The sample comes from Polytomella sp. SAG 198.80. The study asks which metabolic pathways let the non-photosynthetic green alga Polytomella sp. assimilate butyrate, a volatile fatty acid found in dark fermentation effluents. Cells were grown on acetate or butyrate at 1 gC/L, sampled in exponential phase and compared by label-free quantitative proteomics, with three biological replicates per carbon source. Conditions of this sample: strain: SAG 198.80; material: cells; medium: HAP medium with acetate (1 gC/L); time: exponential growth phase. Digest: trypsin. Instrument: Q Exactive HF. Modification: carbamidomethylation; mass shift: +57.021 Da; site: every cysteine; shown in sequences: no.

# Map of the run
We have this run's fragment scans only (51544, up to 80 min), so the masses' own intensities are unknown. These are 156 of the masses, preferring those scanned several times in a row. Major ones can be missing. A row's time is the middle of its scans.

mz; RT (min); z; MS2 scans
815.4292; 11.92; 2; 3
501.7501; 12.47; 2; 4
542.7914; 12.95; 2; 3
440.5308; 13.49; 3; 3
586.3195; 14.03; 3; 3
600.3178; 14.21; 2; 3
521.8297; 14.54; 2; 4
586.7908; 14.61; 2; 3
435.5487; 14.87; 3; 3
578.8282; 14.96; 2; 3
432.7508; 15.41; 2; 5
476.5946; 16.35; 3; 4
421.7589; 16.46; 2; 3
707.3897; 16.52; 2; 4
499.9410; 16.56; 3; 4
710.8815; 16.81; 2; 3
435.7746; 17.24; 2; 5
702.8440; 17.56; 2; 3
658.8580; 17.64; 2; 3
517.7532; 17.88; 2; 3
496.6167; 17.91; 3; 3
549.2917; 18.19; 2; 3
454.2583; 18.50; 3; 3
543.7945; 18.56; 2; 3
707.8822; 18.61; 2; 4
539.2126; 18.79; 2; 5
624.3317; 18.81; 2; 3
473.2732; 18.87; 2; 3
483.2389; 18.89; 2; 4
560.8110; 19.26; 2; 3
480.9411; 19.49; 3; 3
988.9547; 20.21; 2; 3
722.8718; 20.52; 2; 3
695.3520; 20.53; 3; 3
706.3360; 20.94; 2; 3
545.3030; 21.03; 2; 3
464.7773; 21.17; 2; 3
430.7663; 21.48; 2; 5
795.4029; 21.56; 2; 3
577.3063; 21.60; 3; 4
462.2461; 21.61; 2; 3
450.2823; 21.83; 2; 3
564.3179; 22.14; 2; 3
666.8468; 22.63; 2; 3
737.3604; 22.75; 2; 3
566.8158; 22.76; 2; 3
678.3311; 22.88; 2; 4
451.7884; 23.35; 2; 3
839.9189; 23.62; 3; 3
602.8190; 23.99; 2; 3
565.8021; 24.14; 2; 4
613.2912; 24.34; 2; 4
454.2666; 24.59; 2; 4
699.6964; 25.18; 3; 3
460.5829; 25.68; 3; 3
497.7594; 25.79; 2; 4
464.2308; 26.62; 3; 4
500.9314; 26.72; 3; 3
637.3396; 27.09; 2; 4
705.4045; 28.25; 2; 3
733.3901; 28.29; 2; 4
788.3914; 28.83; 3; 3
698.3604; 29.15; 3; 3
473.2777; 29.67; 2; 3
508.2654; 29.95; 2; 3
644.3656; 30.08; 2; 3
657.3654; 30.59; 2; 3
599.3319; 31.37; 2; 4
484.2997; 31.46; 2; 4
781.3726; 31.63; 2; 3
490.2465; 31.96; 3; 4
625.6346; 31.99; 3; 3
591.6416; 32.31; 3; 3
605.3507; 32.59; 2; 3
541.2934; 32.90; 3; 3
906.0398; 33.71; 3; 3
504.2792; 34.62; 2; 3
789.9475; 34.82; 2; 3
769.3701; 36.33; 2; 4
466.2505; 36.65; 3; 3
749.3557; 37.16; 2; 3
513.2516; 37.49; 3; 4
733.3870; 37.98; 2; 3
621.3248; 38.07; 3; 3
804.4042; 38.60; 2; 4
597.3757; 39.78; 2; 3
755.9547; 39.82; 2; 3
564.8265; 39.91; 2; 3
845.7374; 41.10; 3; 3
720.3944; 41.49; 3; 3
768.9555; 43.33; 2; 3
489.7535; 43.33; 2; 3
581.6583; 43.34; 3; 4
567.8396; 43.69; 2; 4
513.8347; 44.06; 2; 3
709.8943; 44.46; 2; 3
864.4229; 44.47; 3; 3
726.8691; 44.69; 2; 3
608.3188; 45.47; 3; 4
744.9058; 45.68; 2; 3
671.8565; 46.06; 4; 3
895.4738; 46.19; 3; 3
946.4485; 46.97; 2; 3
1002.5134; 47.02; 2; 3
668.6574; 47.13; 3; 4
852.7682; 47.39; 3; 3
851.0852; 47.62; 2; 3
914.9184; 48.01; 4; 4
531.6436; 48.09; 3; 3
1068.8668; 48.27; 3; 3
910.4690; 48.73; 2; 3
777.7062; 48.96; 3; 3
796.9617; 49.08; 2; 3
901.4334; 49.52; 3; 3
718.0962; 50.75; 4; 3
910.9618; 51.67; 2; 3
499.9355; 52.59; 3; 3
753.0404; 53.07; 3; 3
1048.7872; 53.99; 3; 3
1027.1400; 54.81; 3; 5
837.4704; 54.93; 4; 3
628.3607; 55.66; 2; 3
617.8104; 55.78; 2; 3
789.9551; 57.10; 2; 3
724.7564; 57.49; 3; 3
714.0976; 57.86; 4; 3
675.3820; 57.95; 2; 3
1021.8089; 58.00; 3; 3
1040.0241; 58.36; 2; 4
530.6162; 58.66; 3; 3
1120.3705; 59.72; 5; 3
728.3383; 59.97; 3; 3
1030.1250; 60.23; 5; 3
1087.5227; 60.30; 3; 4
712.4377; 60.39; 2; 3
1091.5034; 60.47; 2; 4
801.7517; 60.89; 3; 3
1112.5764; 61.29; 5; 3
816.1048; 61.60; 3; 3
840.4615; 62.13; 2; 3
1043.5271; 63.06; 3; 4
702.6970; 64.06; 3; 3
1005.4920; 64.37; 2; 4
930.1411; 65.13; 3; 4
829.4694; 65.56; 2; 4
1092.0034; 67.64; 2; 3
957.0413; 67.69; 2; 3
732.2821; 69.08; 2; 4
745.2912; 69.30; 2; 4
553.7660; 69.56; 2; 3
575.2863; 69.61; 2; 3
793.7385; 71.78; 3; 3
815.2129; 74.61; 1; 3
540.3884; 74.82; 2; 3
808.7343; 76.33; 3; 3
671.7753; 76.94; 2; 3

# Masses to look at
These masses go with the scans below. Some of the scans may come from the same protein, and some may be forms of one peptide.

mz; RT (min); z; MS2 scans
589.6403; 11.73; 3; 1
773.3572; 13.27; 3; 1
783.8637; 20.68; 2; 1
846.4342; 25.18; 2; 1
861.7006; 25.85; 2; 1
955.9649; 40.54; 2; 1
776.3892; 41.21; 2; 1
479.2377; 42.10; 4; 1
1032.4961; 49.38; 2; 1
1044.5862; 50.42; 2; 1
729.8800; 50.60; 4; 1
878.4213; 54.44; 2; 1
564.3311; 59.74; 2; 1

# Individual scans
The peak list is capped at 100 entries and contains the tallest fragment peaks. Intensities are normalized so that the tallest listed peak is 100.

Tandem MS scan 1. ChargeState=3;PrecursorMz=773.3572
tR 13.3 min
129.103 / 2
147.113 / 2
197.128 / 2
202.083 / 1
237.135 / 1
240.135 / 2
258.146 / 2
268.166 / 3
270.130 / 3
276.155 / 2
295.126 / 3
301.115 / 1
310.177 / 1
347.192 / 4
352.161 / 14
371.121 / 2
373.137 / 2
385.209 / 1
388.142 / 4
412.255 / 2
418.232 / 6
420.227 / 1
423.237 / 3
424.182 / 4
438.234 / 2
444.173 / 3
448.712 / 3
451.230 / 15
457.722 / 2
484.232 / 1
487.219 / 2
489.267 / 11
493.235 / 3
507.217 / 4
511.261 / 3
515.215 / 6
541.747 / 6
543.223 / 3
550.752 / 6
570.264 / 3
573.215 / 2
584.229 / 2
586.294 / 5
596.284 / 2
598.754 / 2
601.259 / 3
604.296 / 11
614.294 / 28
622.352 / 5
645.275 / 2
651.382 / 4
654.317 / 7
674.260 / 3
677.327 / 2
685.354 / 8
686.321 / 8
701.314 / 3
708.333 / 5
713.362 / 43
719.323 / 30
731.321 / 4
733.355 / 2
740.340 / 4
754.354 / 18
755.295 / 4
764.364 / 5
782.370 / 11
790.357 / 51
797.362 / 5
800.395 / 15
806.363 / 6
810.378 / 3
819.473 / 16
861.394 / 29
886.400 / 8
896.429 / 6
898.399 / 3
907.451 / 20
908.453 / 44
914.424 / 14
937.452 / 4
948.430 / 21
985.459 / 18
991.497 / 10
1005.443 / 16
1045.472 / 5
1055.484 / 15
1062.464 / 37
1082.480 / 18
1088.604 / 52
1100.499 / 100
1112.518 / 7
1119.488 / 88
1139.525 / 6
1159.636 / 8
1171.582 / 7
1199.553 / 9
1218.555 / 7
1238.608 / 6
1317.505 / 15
Candidate: VDHVYVSNADVGGGSAADDAAAEK
Conf.: high, 99%
Protein: MPN domain-containing protein (PPAR00522_LOCUS19701, A0A7S0YUK7, Polytomella parva)
Annotated peaks: y1-H2O 129.103, y1 147.113, internal SN 202.083, internal HV 237.135, y2-H2O 258.146, y2 276.155, internal NAD 301.115, y3 347.192, b3 352.161, internal AADD 373.137, y4 418.232, a4 423.237, b8-H2O 2+ 448.712, b4 451.230, b8 2+ 457.722, b9-H2O 2+ 484.232, y5 489.267, b9 2+ 493.235, b10-H2O 2+ 541.747, b10 2+ 550.752, a5 586.294, b5-H2O 596.284, y6 604.296, b5 614.294, y7-H2O 701.314, b6 713.362, y7 719.323, y8 790.357, b7 800.395, y9 861.394, b8-H2O 896.429, b8 914.424, y10 948.430, b9 985.459, y11 1005.443, y12 1062.464, b10-H2O 1082.480, b10 1100.499, y13 1119.488, a11 1171.582, b11 1199.553, y14 1218.555

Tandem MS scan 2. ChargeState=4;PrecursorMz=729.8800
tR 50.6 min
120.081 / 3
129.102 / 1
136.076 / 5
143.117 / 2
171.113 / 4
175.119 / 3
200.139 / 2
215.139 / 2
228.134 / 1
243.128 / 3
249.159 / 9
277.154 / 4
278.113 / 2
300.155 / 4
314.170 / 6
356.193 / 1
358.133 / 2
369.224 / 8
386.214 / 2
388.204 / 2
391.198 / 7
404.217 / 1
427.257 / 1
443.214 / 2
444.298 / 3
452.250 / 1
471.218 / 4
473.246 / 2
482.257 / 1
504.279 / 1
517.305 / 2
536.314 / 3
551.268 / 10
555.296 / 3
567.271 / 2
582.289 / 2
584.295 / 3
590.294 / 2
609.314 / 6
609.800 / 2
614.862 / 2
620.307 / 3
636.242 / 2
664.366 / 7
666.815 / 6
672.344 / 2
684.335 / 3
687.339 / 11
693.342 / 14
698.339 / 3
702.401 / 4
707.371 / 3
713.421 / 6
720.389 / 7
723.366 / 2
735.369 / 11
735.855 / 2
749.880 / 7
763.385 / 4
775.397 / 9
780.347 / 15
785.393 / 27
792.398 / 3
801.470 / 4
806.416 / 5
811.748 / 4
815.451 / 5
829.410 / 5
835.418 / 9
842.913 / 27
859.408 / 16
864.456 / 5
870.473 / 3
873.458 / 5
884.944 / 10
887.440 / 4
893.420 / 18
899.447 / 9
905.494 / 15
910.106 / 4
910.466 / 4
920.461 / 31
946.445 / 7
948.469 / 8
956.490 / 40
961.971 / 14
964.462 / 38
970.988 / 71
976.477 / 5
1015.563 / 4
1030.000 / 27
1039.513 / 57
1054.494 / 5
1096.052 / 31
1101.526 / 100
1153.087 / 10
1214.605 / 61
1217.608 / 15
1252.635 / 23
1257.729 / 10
Candidate: VAEIAEIIHTASLVHDDVLDESDIRR
Conf.: high, 99%
Protein: Solanesyl diphosphate synthase (PPAR00522_LOCUS5736, A0A7S0YGP5, Polytomella parva)
Annotated peaks: a2 143.117, b2 171.113, y1 175.119, b3 300.155, internal AEI 314.170, y6 2+ 388.204, internal EIAE 443.214, y3 444.298, y15 3+ 590.294, y10 2+ 609.314, y11 2+ 666.815, y18 3+ 693.342, y6 775.397, y21 3+ 811.748, y22 3+ 835.418, y15 2+ 884.944, y16 2+ 920.461, y17-H2O 2+ 961.971, y17 2+ 970.988, y18 2+ 1039.513, y19 2+ 1096.052, y10 1217.608, y22 2+ 1252.635
Probably mixed in: LYNLDAGNIIHALCFSPNR (3+), giving b2 277.154, y3 386.214, b3 391.198, y4 473.246, b4 504.279, y6 780.347, y8 964.462, y9 1101.526, y10 1214.605

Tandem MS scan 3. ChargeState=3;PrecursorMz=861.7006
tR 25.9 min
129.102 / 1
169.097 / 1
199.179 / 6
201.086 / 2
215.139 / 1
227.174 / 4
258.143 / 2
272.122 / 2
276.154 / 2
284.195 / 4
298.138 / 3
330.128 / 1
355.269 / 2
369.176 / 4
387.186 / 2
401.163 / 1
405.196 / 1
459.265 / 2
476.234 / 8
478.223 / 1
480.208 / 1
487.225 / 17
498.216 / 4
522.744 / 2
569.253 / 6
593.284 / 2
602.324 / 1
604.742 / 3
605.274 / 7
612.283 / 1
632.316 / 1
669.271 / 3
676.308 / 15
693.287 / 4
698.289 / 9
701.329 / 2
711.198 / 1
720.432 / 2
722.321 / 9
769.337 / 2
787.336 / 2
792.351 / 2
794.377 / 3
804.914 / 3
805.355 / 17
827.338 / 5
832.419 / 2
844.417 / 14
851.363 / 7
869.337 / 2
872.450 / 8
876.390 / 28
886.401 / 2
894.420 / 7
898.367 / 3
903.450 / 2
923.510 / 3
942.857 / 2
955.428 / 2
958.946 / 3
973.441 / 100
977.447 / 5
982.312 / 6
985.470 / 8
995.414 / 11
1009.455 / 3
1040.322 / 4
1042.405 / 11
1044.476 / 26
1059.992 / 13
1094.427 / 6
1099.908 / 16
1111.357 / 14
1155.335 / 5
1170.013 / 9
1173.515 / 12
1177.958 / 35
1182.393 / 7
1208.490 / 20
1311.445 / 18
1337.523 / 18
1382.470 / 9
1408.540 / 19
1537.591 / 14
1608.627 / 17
Candidate: no confident match

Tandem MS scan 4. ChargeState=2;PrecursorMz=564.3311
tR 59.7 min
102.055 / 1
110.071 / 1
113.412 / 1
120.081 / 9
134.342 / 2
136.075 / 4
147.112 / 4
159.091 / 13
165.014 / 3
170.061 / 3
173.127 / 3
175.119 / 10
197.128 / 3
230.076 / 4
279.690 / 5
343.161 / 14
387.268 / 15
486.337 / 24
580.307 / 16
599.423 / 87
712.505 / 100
Candidate: DNWLLVLVR
Conf.: high, 99%
Protein: VPS10 domain-containing protein (PPAR00522_LOCUS1385, A0A7S0UPU6, Polytomella parva)
Annotated peaks: immonium W 159.091, y1 175.119, b2 230.076, y3 387.268, y4 486.337, y5 599.423, y6 712.505

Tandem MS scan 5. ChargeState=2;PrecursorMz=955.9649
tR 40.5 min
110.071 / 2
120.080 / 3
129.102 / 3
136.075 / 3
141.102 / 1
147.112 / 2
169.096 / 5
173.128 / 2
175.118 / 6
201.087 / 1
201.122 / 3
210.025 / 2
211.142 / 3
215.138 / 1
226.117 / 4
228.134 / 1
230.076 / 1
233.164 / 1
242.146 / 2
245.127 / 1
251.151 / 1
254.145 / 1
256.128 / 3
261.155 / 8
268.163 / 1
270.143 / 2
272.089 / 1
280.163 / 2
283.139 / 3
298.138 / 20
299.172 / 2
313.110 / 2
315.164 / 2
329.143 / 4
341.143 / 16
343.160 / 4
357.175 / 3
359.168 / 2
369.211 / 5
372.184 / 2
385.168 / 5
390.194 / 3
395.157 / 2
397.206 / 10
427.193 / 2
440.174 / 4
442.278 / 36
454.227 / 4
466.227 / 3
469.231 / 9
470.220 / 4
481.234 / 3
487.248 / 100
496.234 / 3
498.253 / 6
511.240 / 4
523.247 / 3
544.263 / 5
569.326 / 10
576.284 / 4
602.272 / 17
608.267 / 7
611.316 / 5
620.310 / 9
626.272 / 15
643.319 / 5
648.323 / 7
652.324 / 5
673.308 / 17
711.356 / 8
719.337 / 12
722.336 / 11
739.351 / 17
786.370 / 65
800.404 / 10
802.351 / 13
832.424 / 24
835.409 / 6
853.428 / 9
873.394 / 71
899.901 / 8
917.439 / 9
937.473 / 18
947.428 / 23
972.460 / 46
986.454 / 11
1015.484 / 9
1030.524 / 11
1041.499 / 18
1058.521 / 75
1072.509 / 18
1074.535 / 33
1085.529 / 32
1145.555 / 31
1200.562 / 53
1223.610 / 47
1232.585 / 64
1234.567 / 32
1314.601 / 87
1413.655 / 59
Candidate: LSPAEVNDLVAEADPENK
Conf.: high, 99%
Protein: EF-hand domain-containing protein (PPAR00522_LOCUS8307, A0A7S0YEH7, Polytomella parva)
Annotated peaks: y1-H2O 129.102, y1 147.112, a2 173.128, b2 201.122, internal SPA 256.128, y2 261.155, b3-H2O 280.163, internal PAE 298.138, internal VND 329.143, internal PEN 341.143, internal EVN 343.160, b4 369.211, y3-H2O 372.184, internal SPAE 385.168, y3 390.194, internal PAEV 397.206, y4-H2O 469.231, y4-NH3 470.220, y4 487.248, b5 498.253, y5 602.272, internal PAEVND 626.272, y6 673.308, b7 711.356, y7 802.351, y8 873.394, y9 972.460, y10 1085.529, y11 1200.562, y12 1314.601, y13 1413.655

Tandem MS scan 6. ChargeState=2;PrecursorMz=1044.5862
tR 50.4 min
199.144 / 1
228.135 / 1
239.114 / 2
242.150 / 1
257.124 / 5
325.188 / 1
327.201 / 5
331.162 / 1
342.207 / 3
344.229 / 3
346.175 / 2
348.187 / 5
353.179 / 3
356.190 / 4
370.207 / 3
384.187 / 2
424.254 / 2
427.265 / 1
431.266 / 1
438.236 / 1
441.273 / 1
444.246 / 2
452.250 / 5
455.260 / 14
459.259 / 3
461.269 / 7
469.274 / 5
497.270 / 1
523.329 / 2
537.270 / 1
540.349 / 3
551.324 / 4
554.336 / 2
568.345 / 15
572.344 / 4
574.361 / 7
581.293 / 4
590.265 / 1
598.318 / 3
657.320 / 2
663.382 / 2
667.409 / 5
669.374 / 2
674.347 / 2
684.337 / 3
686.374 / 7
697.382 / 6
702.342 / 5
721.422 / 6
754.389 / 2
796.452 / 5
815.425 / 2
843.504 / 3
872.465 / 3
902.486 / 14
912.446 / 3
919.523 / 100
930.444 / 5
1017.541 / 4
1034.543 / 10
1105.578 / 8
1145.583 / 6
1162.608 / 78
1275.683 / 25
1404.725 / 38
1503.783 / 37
Candidate: no peptide assigned

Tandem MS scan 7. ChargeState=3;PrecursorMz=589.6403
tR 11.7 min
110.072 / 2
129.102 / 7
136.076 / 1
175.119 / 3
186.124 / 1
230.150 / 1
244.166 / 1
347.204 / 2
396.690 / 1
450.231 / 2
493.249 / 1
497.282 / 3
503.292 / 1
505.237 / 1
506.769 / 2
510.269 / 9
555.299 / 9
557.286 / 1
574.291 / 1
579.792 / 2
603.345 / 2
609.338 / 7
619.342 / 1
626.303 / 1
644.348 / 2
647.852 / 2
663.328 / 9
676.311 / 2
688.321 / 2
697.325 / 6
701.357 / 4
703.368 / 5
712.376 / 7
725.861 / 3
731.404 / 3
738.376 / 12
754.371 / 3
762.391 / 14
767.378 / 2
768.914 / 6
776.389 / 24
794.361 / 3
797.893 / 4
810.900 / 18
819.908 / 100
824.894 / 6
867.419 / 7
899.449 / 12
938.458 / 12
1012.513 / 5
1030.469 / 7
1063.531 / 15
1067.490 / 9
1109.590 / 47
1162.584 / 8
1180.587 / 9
Candidate: KSTNRLEAEEVYTAR
Conf.: high, 99%
Protein: NADH dehydrogenase [ubiquinone] 1 alpha subcomplex subunit 13 (PPAR00522_LOCUS5815, A0A7S0UW27, Polytomella parva)
Annotated peaks: immonium Y 136.076, y1 175.119, y3 347.204, y4 510.269, b10 2+ 579.792, y5 609.338, y12 2+ 725.861, y6 738.376, y13-H2O 2+ 767.378, y13 2+ 776.389, y14-H2O 2+ 810.900, y14 2+ 819.908, y7 867.419, y8 938.458, b9-NH3 1012.513, y9 1067.490, y10-H2O 1162.584, y10 1180.587

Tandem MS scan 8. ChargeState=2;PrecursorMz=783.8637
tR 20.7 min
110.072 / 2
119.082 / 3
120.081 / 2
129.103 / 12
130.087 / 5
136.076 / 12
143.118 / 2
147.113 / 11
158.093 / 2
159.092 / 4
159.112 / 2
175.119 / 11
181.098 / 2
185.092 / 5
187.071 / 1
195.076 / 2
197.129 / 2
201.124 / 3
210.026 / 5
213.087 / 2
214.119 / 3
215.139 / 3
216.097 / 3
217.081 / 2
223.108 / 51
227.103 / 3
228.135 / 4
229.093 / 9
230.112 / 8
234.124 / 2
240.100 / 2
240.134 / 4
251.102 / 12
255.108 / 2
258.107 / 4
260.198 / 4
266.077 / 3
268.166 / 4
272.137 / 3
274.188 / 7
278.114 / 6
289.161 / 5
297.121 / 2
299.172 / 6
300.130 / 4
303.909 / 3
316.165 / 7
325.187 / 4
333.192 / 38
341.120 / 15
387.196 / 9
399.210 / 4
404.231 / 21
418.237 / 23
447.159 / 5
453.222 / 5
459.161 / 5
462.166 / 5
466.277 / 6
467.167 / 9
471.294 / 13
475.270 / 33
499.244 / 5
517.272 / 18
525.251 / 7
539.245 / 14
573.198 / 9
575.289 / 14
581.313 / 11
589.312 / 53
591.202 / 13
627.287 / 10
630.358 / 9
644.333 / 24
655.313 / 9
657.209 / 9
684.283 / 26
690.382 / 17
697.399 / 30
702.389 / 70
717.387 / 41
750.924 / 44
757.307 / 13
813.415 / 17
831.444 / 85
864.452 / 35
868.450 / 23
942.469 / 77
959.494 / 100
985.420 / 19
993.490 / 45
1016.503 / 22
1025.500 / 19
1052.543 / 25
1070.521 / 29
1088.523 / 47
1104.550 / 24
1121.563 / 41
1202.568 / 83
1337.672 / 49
Candidate: SYNNEQELNAAWK
Conf.: high, 99%
Protein: EF-hand domain-containing protein (PPAR00522_LOCUS8307, A0A7S0YEH7, Polytomella parva)
Annotated peaks: y1-H2O 129.103, y1-NH3 130.087, immonium Y 136.076, y1 147.113, immonium W 159.092, a2 223.108, internal LN 228.135, internal NN 229.093, internal EQ-CO 230.112, internal EQ-H2O 240.100, b2 251.102, internal EQ 258.107, internal YN 278.114, internal LNA 299.172, y2-NH3 316.165, y2 333.192, y3-NH3 387.196, y3 404.231, b4-NH3 462.166, y4 475.270, y5 589.312, b5-NH3 591.202, y6 702.389, y7-H2O 813.415, y7 831.444, y8-NH3 942.469, y8 959.494, y9-H2O 1070.521, y9 1088.523, y10 1202.568

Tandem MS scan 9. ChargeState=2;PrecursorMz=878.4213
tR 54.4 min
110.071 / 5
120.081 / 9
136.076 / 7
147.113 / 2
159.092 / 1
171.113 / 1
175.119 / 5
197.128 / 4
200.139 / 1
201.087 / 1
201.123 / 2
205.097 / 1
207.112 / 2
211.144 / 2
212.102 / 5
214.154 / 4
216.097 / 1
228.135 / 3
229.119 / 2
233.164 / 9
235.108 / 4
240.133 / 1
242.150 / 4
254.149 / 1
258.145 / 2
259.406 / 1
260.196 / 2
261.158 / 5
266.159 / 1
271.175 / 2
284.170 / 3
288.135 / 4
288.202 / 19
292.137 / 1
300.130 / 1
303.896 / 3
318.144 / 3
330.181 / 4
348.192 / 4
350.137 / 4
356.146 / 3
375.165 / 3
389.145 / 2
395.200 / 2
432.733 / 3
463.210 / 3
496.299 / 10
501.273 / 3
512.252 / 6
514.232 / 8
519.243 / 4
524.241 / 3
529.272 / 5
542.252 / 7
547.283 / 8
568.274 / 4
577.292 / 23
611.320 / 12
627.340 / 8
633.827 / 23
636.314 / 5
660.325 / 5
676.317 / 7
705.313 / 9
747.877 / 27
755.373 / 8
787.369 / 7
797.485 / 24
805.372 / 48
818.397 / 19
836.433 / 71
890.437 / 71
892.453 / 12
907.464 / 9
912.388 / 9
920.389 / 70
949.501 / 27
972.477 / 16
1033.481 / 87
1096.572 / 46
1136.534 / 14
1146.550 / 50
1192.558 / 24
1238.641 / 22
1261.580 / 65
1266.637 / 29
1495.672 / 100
Candidate: LFSFDLLDEEGSDIR
Conf.: high, 99%
Protein: Replication protein A subunit (PPAR00522_LOCUS19775, A0A7S0YR29, Polytomella parva)
Annotated peaks: immonium F 120.081, y1 175.119, internal DL-CO 201.123, internal FS-CO 207.112, internal DL 229.119, a2 233.164, internal FS 235.108, b2 261.158, y2-NH3 271.175, y2 288.202, b3-H2O 330.181, b3 348.192, y5-H2O 529.272, y5 547.283, y6 676.317, y7-H2O 787.369, y7 805.372, y8 920.389, y9 1033.481, y10 1146.550, y11 1261.580, y13 1495.672
Probably mixed in: QIFGTVPNVGVFDTAYHQTMPAHAFMYGLPYNLYEEHK (5+), giving y1 147.113, b2 242.150, y2 284.170, y4 542.252, y5 705.313, y6 818.397, y9 1192.558

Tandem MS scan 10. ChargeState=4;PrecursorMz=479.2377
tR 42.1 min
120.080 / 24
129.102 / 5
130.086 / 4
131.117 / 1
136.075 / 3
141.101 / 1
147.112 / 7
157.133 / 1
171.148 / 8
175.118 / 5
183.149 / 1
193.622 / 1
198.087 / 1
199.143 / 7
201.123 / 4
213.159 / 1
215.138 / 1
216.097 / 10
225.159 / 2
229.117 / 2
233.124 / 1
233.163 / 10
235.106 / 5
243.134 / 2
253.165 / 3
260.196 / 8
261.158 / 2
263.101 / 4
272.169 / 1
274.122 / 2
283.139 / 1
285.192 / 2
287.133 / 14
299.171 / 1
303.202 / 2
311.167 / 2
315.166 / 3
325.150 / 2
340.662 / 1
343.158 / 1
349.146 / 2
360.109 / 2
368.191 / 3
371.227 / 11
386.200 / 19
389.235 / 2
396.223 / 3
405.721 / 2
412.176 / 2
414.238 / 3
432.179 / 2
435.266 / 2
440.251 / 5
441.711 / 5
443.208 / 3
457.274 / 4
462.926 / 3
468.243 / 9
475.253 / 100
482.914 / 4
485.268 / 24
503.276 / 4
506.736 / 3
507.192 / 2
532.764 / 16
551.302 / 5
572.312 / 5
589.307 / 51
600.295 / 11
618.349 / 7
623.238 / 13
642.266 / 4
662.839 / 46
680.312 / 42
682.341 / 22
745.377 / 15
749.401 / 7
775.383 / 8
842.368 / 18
Candidate: none found

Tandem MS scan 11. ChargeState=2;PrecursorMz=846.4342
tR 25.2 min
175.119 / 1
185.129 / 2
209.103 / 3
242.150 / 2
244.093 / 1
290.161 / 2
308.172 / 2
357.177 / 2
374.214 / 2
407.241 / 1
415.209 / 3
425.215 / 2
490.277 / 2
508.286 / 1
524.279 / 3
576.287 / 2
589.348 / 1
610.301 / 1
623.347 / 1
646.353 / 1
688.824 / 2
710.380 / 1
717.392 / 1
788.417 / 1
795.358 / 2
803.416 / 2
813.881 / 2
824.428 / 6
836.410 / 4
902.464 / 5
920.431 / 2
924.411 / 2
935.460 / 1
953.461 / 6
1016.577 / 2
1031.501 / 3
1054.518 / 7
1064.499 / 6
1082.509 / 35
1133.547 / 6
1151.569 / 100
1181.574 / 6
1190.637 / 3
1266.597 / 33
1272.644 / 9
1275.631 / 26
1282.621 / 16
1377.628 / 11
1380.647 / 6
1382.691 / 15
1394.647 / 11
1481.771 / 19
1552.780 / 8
Candidate: LALQDPTENSVVYSR
Conf.: high, 99%
Protein: Uncharacterized protein (PPAR00522_LOCUS12409, A0A7S0V372, Polytomella parva)
Annotated peaks: y1 175.119, b2 185.129, internal LQ 242.150, internal QD 244.093, internal LQD 357.177, y3 425.215, y4 524.279, y10 2+ 576.287, y5 623.347, y12-H2O 2+ 688.824, y6 710.380, y7 824.428, y8-H2O 935.460, y8 953.461, y9 1054.518, y10-H2O 1133.547, y10 1151.569, y11 1266.597, y12-NH3 1377.628, y12 1394.647

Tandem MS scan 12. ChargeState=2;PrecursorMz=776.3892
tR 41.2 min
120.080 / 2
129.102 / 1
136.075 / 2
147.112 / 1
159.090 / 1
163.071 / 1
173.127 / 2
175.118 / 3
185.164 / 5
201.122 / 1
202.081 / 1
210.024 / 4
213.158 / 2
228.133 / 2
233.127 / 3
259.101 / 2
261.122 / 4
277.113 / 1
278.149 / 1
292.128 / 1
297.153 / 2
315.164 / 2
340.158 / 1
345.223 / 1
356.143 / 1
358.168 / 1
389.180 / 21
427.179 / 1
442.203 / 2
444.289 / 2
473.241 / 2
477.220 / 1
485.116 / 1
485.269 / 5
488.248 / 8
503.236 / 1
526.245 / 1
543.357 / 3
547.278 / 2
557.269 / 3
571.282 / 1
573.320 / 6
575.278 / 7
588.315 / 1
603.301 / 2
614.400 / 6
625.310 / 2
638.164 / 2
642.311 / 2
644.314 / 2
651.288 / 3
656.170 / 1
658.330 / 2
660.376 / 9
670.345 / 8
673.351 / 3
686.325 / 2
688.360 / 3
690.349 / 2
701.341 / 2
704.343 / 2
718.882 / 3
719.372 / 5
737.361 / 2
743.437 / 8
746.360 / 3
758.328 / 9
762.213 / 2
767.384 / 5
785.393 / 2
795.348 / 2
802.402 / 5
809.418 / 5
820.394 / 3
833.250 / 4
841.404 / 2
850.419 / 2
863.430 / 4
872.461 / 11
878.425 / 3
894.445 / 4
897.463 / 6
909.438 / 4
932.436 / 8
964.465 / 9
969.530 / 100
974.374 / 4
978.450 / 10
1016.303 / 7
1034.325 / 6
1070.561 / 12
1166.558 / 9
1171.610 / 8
Candidate: not identified

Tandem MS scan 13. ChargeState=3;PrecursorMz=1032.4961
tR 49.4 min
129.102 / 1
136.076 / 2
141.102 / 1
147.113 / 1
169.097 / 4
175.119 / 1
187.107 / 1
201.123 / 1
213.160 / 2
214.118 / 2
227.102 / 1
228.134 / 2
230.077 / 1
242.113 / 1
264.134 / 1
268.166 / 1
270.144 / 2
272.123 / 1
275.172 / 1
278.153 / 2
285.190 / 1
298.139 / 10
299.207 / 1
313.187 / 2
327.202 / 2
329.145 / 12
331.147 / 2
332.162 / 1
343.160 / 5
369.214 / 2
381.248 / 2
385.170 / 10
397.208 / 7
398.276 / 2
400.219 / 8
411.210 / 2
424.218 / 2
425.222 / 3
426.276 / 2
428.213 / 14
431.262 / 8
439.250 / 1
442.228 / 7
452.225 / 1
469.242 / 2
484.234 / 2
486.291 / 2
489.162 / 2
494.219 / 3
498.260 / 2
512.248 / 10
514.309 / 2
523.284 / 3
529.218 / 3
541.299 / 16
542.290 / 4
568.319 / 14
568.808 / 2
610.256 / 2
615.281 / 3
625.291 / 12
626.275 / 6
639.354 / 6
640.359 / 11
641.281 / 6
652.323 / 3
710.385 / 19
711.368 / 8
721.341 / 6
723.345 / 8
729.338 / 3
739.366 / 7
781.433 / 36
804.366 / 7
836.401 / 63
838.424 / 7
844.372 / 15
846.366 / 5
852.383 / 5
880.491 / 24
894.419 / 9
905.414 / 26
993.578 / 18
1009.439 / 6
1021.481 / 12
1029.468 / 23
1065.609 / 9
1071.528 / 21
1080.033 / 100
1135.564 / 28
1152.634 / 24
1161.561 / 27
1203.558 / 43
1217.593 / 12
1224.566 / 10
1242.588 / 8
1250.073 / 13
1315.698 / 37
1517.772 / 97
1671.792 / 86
Compared with scan 5, the neutral mass is about 1184.55 Da heavier. Shared peaks include scan 5's b2, b4, b5, b7 and y1. Shifted by that mass: scan 5's y4 to 1671.792 (y14 here).
Candidate: LSPAEVNDLVAEADPENKGQITYESFMK
Conf.: high, 99%
Protein: EF-hand domain-containing protein (PPAR00522_LOCUS8307, A0A7S0YEH7, Polytomella parva)
Annotated peaks: y1-H2O 129.102, immonium Y 136.076, y1 147.113, b2 201.123, internal AEA 272.123, y2 278.153, internal PAE 298.139, internal VND 329.145, internal EVN 343.160, b4 369.214, internal SPAE 385.170, internal PAEV 397.208, internal GQIT 400.219, y3 425.222, internal VNDL 442.228, internal PENK 469.242, b5 498.260, y4 512.248, internal PAEVND 626.275, b7 711.368, y12 2+ 723.345, y6 804.366, y14 2+ 836.401, y7 905.414, y18 2+ 1029.468, y20 2+ 1135.564, y10 1203.558, y22 2+ 1250.073, y14 1671.792

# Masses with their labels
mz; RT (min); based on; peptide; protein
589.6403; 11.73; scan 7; KSTNRLEAEEVYTAR; NADH dehydrogenase [ubiquinone] 1 alpha subcomplex subunit 13 (A0A7S0UW27)
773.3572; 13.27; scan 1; VDHVYVSNADVGGGSAADDAAAEK; MPN domain-containing protein (A0A7S0YUK7)
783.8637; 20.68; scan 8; SYNNEQELNAAWK; EF-hand domain-containing protein (A0A7S0YEH7)
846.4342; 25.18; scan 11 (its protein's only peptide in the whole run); LALQDPTENSVVYSR; Uncharacterized protein (A0A7S0V372) (rests on one peptide)
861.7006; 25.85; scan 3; unlabelled; -
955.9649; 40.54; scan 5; LSPAEVNDLVAEADPENK; EF-hand domain-containing protein (A0A7S0YEH7)
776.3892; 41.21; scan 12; unlabelled; -
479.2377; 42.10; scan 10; unlabelled; -
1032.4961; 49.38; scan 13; LSPAEVNDLVAEADPENKGQITYESFMK; EF-hand domain-containing protein (A0A7S0YEH7)
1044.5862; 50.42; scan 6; unlabelled; -
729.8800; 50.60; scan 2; VAEIAEIIHTASLVHDDVLDESDIRR; Solanesyl diphosphate synthase (A0A7S0YGP5)
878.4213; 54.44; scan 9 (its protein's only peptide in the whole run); LFSFDLLDEEGSDIR; Replication protein A subunit (A0A7S0YR29) (rests on one peptide)
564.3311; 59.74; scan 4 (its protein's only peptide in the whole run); DNWLLVLVR; VPS10 domain-containing protein (A0A7S0UPU6) (rests on one peptide)

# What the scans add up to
- Scans 5, 8 and 13: 3 peptides of EF-hand domain-containing protein (PPAR00522_LOCUS8307, A0A7S0YEH7, Polytomella parva). These scans cover residues 74-86 and 112-139 of its 144 residues.